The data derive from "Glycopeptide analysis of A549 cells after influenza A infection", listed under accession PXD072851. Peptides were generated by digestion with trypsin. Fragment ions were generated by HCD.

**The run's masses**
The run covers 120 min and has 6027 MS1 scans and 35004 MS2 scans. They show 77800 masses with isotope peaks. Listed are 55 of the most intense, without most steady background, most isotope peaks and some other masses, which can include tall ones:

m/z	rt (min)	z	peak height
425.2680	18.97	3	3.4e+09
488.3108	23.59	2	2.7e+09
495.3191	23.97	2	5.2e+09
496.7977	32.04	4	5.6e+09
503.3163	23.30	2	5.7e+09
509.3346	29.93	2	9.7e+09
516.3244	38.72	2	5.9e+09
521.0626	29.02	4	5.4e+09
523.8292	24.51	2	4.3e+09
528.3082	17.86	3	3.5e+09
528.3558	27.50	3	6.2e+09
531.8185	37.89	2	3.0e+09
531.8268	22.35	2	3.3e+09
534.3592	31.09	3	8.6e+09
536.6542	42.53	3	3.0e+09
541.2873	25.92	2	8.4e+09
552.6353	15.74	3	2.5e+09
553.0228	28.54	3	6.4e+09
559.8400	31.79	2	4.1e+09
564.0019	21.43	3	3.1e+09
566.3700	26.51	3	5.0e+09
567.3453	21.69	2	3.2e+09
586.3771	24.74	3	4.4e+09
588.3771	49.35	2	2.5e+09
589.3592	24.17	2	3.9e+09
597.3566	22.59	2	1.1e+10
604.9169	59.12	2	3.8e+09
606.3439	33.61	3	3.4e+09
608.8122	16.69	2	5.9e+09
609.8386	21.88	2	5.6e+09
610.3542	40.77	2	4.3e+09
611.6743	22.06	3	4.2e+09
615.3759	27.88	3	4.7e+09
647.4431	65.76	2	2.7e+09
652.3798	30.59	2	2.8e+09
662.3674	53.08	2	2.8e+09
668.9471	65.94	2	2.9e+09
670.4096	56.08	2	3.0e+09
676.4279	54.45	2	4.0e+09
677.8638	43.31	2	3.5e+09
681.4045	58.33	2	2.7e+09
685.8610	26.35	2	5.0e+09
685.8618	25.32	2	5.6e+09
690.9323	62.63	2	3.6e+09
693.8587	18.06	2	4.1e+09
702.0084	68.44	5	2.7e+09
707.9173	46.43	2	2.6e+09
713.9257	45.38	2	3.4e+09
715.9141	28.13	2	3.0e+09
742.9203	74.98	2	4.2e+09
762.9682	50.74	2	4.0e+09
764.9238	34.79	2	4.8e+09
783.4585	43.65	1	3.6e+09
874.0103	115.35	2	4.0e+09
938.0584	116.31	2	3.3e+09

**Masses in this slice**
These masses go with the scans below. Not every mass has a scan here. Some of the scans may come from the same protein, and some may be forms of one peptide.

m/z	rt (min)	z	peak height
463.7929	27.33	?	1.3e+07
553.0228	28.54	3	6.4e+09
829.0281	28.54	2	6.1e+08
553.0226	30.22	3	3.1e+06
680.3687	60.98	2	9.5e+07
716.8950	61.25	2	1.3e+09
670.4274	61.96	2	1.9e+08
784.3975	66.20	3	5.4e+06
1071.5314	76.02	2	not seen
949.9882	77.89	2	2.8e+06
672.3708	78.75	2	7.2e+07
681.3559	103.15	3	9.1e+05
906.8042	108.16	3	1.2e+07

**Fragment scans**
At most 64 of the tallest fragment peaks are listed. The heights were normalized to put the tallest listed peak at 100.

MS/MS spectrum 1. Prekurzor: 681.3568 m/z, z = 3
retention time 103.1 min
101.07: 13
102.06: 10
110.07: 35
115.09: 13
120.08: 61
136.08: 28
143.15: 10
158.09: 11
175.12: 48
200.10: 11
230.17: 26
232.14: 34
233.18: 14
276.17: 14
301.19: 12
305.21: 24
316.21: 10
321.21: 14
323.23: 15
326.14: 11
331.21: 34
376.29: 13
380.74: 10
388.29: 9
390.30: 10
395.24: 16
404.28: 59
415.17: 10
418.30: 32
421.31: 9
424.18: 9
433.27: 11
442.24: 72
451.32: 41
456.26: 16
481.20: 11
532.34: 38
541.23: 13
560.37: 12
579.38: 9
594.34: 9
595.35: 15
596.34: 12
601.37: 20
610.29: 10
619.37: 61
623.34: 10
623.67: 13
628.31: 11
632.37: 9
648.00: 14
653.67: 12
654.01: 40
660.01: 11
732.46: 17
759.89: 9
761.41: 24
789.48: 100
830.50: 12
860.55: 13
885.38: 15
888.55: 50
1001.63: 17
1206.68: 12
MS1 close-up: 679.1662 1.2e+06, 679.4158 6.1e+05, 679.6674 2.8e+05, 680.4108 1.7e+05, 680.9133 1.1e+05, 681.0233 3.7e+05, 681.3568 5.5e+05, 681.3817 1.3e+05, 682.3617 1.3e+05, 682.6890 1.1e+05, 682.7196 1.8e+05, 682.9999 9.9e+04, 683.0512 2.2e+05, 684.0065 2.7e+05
Identified fragments: -
Candidate: no confident match

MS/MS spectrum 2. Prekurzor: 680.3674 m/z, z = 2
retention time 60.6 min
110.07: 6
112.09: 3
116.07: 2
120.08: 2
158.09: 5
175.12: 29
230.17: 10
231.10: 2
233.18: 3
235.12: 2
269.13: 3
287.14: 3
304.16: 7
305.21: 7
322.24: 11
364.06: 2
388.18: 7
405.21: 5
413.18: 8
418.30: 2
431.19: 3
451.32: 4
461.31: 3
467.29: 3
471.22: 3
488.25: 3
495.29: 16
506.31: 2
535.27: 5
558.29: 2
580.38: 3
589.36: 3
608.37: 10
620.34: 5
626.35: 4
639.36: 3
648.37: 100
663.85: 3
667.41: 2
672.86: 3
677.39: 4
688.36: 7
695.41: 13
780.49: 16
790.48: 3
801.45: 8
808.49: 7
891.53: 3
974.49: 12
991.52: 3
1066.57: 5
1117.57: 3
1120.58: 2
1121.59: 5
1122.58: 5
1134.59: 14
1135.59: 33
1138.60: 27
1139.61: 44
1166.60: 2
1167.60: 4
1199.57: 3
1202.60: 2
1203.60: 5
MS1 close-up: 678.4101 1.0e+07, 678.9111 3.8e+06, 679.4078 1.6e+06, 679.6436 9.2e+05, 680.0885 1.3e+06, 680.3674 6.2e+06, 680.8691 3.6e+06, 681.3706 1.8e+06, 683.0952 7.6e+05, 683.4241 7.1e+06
Identified fragments: prec-CH4SO++ (648.37), y1 (175.12), a4 (780.49), b1 (495.29), b3 (695.41), b2 (608.37), y7-CH4SO (801.45), whole tag (305.21), b4 (808.49), y3-NH3 (388.18), y6-CH4SO (688.36), y2 (304.16), y3 (405.21), y1-NH3 (158.09), b3-H2O (677.39), b7-H2O (1167.60), a2 (580.38), b4-H2O (790.48), b5-CH4SO (891.53), imm(R-NH3) (112.09), y4-CH4SO (488.25), a1 (467.29), y2-NH3 (287.14), a3 (667.41)
Candidate: [+304.2071]-W[+3.9949]ISIM[+15.9949]TER 90%
Protein: Annexin A2 (ANXA2, P07355) (or a close relative)

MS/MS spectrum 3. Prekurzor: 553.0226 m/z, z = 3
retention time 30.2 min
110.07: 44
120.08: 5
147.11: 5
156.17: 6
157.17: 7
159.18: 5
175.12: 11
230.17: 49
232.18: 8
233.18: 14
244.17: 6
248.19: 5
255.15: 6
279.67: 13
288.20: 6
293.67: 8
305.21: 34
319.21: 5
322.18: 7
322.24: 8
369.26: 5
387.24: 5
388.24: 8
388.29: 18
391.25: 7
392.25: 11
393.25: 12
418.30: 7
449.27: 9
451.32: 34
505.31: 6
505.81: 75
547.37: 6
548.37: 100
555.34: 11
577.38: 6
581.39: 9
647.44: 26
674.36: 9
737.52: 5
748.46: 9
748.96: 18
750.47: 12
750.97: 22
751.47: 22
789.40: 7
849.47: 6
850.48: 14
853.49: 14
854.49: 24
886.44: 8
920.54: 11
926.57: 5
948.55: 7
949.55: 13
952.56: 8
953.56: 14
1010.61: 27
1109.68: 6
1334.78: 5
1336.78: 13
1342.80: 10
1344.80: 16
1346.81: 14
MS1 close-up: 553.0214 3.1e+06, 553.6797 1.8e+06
Identified fragments: y2 (548.37), b4++ (505.81), whole tag (305.21), y1 (451.32), b4 (1010.61), y3 (647.44), b5++ (555.34), y6 (920.54), b5 (1109.68), b1 (737.52), b1++ (369.26)
Candidate: [+304.2071]-K[+304.2071]GTDVPK[+304.2071] 95%
Protein: Annexin A2 (ANXA2, P07355) (or a close relative)

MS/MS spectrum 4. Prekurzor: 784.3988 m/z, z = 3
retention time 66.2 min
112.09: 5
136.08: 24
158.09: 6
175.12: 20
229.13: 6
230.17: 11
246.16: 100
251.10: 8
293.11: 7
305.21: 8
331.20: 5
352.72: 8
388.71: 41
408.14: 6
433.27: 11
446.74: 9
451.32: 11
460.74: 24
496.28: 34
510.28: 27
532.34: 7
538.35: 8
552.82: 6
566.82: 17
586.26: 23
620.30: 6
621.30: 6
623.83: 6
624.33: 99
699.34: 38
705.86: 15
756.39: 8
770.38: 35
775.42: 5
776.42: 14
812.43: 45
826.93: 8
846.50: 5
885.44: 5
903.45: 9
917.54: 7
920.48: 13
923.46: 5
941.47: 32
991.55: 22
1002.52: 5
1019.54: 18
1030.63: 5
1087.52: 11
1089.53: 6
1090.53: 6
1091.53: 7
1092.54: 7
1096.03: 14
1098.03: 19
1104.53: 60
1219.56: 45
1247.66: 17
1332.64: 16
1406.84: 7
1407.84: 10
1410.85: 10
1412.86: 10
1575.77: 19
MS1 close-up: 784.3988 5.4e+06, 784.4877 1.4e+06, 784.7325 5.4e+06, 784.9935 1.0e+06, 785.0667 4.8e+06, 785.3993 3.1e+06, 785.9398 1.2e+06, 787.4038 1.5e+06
Identified fragments: y2 (246.16), b9++ (624.33), y9 (1104.53), y7 (812.43), y10 (1219.56), b4++ (388.71), y6 (699.34), b11++ (770.38), y8 (941.47), b7++ (510.28), imm(Y) (136.08), b6++ (460.74), y5 (586.26), a7 (991.55), y1 (175.12), y14 (1575.77), b7 (1019.54), b8++ (566.82), b9 (1247.66), y11 (1332.64), b10++ (705.86), b4 (776.42), b6 (920.48), b6-NH3 (903.45), whole tag (305.21), b12++ (826.93), internal YE (293.11), y1-NH3 (158.09), y2-NH3 (229.13), internal DYE (408.14), b3++ (331.20), b7-NH3 (1002.52), y8-H2O (923.46), imm(R-NH3) (112.09)
Candidate: [+304.2071]-RAEDGSVIDYELID[-18.0106]QDAR 45%; alternatively [+304.2071]-RAEDGSVIDYELIDQD[-18.0106]AR 45%
The site of the modification is ambiguous.
Protein: Annexin A2 (ANXA2, P07355)

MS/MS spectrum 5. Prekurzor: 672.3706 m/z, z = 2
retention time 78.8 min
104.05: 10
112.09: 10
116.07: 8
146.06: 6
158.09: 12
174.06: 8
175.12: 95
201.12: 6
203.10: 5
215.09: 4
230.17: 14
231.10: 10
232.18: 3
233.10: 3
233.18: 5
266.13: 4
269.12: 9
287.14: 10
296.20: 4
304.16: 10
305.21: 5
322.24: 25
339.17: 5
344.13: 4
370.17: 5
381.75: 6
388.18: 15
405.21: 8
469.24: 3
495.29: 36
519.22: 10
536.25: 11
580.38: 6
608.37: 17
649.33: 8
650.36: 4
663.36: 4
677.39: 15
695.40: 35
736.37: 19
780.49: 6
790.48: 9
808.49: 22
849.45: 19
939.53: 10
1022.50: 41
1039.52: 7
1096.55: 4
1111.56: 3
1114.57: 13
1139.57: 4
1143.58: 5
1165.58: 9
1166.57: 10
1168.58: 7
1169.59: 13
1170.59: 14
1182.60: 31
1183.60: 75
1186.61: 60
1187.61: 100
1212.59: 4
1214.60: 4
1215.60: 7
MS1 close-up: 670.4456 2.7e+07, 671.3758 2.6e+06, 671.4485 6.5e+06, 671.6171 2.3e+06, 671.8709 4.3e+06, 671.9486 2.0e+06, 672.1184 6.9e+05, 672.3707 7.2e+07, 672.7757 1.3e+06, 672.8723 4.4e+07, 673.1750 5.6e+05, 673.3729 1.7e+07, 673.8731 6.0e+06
Against scan 2, the neutral mass is about 15.99 Da lighter. Recurring here: scan 2's b1, b2, b3, b4, y1, y2 and y3.
Identified fragments: y1 (175.12), b1 (495.29), b3 (695.40), b4 (808.49), y6 (736.37), y7 (849.45), b2 (608.37), b3-H2O (677.39), y3-NH3 (388.18), y1-NH3 (158.09), y4 (536.25), imm(R-NH3) (112.09), imm(M) (104.05), y2 (304.16), y2-NH3 (287.14), b5 (939.53), y4-NH3 (519.22), b4-H2O (790.48), y3 (405.21), y5 (649.33), a4 (780.49), a2 (580.38), whole tag (305.21), prec-H2O++ (663.36)
Candidate: [+304.2071]-W[+3.9949]ISIMTER 90%
Protein: Annexin A2 (ANXA2, P07355) (or a close relative)

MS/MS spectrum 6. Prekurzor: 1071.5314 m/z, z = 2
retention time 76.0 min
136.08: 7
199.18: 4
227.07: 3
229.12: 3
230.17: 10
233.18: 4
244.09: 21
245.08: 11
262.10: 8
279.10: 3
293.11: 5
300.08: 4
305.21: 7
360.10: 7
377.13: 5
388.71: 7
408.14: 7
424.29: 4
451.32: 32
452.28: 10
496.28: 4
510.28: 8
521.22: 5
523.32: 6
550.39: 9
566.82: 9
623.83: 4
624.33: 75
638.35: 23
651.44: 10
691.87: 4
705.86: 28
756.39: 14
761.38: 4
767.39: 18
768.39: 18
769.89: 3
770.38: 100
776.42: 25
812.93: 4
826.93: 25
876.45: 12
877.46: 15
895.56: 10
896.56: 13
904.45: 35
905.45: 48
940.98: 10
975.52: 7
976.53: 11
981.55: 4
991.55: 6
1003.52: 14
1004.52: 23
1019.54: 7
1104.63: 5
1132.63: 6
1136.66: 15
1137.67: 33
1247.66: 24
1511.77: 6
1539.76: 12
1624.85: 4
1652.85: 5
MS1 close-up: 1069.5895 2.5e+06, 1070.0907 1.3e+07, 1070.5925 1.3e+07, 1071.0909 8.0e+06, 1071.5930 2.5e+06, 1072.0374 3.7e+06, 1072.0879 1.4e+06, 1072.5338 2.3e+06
Identified fragments: b11++ (770.38), b9++ (624.33), b10++ (705.86), b12++ (826.93), b4 (776.42), b9 (1247.66), y2-H2O (244.09), b11 (1539.76), y2-NH3 (245.08), b14++ (940.98), b8++ (566.82), y2 (262.10), whole tag (305.21), b7 (1019.54), y3-NH3 (360.10), internal DYE (408.14), imm(Y) (136.08), a7 (991.55), b8 (1132.63), a11 (1511.77), internal YE (293.11), y3 (377.13), internal IDYE (521.22), a8 (1104.63), b12 (1652.85), b11-H2O++ (761.38), a12 (1624.85), internal DY (279.10), internal ID (229.12)
Candidate: [+304.2071]-RAEDGSVIDYELIDQD 99%
Protein: Annexin A2 (ANXA2, P07355) (or a close relative)

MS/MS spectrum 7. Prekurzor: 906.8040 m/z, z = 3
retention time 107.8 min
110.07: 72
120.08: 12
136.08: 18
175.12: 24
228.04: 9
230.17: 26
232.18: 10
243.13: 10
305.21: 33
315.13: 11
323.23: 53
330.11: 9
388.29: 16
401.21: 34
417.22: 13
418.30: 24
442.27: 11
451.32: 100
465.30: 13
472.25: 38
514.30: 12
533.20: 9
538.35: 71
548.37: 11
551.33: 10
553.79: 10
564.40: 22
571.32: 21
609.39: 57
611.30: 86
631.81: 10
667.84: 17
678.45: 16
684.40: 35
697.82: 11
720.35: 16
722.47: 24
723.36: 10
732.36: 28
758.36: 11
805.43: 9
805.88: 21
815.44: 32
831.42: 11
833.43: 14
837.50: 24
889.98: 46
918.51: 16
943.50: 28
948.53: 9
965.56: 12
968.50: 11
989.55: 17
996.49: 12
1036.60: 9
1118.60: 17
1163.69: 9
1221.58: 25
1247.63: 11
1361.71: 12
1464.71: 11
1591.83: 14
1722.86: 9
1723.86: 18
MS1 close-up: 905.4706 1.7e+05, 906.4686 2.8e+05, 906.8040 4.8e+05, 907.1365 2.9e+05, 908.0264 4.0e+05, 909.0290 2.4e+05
Identified fragments: y1 (451.32), b7++ (611.30), imm(H) (110.07), y2 (538.35), y3 (609.39), b5++ (472.25), b3 (684.40), whole tag (305.21), b4 (815.44), b9++ (732.36), b5 (943.50), b7 (1221.58), y5 (837.50), y4 (722.47), b2 (571.32), b10++ (805.88), imm(Y) (136.08), b8++ (667.84), y6 (965.56), b1 (442.27), internal AQD (315.13), internal EL (243.13), b6++ (553.79), b9-H2O++ (723.36), y7 (1036.60), y6-NH3 (948.53)
Candidate: [+304.2071]-HELMQYDLEM[+15.9949]AAQDLASK[+304.2071] isolated at M+1 99%
Protein: Sorting nexin-4 (SNX4, O95219)

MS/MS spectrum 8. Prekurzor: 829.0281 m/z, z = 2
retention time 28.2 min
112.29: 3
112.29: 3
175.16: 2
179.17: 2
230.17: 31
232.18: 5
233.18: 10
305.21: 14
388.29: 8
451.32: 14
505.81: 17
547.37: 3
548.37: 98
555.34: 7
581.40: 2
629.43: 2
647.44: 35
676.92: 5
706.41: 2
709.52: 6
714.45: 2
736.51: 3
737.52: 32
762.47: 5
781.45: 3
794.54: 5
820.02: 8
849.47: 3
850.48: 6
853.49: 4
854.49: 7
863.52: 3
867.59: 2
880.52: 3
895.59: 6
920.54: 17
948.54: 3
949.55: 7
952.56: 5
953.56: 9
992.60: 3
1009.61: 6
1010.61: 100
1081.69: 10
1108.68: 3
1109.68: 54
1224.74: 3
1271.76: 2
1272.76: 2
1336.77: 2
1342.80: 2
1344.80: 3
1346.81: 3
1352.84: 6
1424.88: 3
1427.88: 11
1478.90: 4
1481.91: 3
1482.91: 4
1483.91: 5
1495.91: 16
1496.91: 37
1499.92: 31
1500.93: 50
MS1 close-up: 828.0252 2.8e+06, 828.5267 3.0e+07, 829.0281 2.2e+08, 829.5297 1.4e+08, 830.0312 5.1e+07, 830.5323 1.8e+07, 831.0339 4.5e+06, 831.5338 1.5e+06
The same neutral mass as scan 3, in a different charge state, but 2 min earlier. Shared peaks include scan 3's b4, b4++, b5, b5++, y1, y2, y3 and y6.
Identified fragments: b4 (1010.61), y2 (548.37), b5 (1109.68), y3 (647.44), b1 (737.52), b4++ (505.81), y6 (920.54), whole tag (305.21), y1 (451.32), a5 (1081.69), prec-H2O++ (820.02), b5++ (555.34), b3 (895.59), a1 (709.52), b2 (794.54), y4 (762.47), y5 (863.52), b4-H2O (992.60), a3 (867.59), y3-H2O (629.43)
Candidate: [+304.2071]-K[+304.2071]GTDVPK[+304.2071] 99%
Protein: Annexin A2 (ANXA2, P07355) (or a close relative)

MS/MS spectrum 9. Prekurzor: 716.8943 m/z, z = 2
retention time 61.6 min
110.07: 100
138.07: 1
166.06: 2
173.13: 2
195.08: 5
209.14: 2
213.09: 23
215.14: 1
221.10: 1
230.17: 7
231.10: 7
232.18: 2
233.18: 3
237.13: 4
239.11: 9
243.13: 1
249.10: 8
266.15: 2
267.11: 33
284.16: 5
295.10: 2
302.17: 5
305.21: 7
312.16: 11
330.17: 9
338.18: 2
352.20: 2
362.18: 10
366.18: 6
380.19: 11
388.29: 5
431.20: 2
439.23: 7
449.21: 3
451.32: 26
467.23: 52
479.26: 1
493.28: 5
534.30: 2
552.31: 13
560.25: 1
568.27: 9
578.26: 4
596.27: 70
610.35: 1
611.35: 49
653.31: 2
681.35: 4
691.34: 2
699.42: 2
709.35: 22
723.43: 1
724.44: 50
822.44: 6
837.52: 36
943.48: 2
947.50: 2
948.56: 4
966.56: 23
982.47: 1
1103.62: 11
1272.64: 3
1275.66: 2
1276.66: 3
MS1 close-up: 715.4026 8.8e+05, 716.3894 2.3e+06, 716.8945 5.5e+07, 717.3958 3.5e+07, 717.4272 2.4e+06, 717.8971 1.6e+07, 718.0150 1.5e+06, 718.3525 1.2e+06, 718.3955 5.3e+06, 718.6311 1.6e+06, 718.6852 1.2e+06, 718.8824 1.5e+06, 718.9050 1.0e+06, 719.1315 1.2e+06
Identified fragments: imm(H) (110.07), b5 (596.27), b4 (467.23), y3 (724.44), y2 (611.35), y4 (837.52), internal HE (267.11), y1 (451.32), y5 (966.56), b2-H2O (213.09), b6 (709.35), y6++ (552.31), internal HEI (380.19), b3-H2O (312.16), y6 (1103.62), internal HEI-H2O (362.18), b3 (330.17), a5 (568.27), internal HE-CO (239.11), internal HE-H2O (249.10), b2 (231.10), a4 (439.23), whole tag (305.21), internal VHE (366.18), b7 (822.44), a3 (302.17), internal HEIL (493.28), b5-H2O (578.26), internal VH (237.13), a6 (681.35), b4-H2O (449.21), internal TVH (338.18), internal VH-CO (209.14), b6-H2O (691.34), internal VHEI (479.26), internal EI-CO (215.14), internal EI (243.13), b8 (982.47)
Candidate: [+42.0106]-STVHEILC[+57.0215]K[+304.2071] 99%
Protein: Annexin A2 (ANXA2, P07355) (or a close relative)

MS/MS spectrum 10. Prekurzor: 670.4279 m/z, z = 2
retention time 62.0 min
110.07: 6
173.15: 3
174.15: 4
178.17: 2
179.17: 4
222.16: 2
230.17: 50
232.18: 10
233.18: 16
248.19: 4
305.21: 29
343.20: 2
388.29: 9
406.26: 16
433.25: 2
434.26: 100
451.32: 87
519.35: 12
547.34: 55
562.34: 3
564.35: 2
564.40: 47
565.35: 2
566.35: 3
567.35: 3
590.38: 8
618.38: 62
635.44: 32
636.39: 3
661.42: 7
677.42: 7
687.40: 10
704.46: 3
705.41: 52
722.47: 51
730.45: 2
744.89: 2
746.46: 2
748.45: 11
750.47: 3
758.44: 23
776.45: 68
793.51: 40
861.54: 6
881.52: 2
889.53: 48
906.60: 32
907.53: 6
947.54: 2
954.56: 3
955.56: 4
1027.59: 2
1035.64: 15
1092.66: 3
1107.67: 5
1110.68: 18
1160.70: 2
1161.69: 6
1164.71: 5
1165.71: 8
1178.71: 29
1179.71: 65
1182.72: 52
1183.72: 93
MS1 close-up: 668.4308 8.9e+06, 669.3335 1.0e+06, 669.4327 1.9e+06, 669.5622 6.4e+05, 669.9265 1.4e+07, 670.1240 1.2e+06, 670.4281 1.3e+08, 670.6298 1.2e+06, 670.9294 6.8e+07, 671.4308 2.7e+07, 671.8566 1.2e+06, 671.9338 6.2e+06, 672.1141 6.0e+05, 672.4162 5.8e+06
Identified fragments: b1 (434.26), y1 (451.32), b5 (776.45), b3 (618.38), b2 (547.34), b4 (705.41), y4 (722.47), b6 (889.53), y2 (564.40), y5 (793.51), y3 (635.44), y6 (906.60), whole tag (305.21), b5-H2O (758.44), a1 (406.26), a2 (519.35), a5 (748.45), b4-H2O (687.40), a3 (590.38), prec-H2O++ (661.42), a4 (677.42), a6 (861.54), y4-H2O (704.46), internal LASA (343.20)
Candidate: [+304.2071]-ELASALK[+304.2071] 90%; alternatively [+304.2071]-ELASAIK[+304.2071] 10%
The I/L forms fit the peaks equally well.
Protein: Annexin A2 (ANXA2, P07355) (or a close relative)

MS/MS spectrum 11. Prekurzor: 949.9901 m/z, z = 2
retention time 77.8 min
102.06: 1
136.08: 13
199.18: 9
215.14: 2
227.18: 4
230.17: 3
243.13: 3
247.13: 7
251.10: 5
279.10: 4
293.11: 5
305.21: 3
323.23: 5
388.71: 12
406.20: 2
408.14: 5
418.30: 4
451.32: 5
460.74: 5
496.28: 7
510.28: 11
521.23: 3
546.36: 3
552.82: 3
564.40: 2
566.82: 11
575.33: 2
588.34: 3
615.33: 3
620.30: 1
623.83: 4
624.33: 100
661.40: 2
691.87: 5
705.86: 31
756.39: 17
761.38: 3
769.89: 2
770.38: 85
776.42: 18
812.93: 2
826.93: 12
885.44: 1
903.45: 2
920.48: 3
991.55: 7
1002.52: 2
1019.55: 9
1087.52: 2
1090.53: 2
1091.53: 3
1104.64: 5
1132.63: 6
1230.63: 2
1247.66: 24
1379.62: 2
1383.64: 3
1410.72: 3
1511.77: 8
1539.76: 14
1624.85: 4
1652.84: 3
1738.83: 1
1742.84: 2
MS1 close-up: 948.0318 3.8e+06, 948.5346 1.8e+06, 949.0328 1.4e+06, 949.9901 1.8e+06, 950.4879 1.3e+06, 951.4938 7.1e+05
Compared with scan 6, the neutral mass is about 243.08 Da lighter. The peaks in common include that scan's b8++, b9, b9++, b10++, b11, b11++, b12 and b12++.
Identified fragments: b9++ (624.33), b11++ (770.38), b10++ (705.86), b9 (1247.66), b4 (776.42), b11 (1539.76), imm(Y) (136.08), b12++ (826.93), b8++ (566.82), b7++ (510.28), b7 (1019.55), internal LI-CO (199.18), a11 (1511.77), y2 (247.13), a7 (991.55), b8 (1132.63), internal YE (293.11), internal DY-CO (251.10), internal DYE (408.14), a8 (1104.64), internal LI (227.18), internal DY (279.10), a12 (1624.85), b12 (1652.84), b6 (920.48), b10 (1410.72), internal EL (243.13), b11-H2O++ (761.38), b9-H2O++ (615.33), internal IDYE (521.23), whole tag (305.21), internal YEL (406.20), b7-NH3 (1002.52), b9-NH3 (1230.63), b6-NH3 (903.45), internal EL-CO (215.14), b3 (661.40), imm(E) (102.06)
Candidate: [+304.2071]-RAEDGSVIDYELID 99%
Protein: Annexin A2 (ANXA2, P07355) (or a close relative)

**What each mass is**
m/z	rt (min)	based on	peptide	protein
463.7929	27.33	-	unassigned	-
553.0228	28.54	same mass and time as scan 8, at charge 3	[+304.2071]-K[+304.2071]GTDVPK[+304.2071]	ANXA2 (or a close relative)
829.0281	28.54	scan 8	[+304.2071]-K[+304.2071]GTDVPK[+304.2071]	ANXA2 (or a close relative)
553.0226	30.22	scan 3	[+304.2071]-K[+304.2071]GTDVPK[+304.2071]	ANXA2 (or a close relative)
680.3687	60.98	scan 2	[+304.2071]-W[+3.9949]ISIM[+15.9949]TER	ANXA2 (or a close relative)
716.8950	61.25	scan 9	[+42.0106]-STVHEILC[+57.0215]K[+304.2071]	ANXA2 (or a close relative)
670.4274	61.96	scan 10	[+304.2071]-ELASALK[+304.2071]	ANXA2 (or a close relative)
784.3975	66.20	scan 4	[+304.2071]-RAEDGSVIDYELID[-18.0106]QDAR (site uncertain)	ANXA2
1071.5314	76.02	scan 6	[+304.2071]-RAEDGSVIDYELIDQD	ANXA2 (or a close relative)
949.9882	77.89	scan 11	[+304.2071]-RAEDGSVIDYELID	ANXA2 (or a close relative)
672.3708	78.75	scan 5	[+304.2071]-W[+3.9949]ISIMTER	ANXA2 (or a close relative)
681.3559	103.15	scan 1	unassigned	-
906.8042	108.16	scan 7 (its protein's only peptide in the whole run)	[+304.2071]-HELMQYDLEM[+15.9949]AAQDLASK[+304.2071] isolated at M+1	SNX4 (rests on one peptide)

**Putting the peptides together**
- Scans 2, 3, 4, 5, 6, 8, 9, 10 and 11: 7 peptides of Annexin A2 (ANXA2, P07355). These scans cover residues 2-10, 82-88, 179-196 and 206-220 of its 339 residues. 6 of the peptides could also come from a close relative.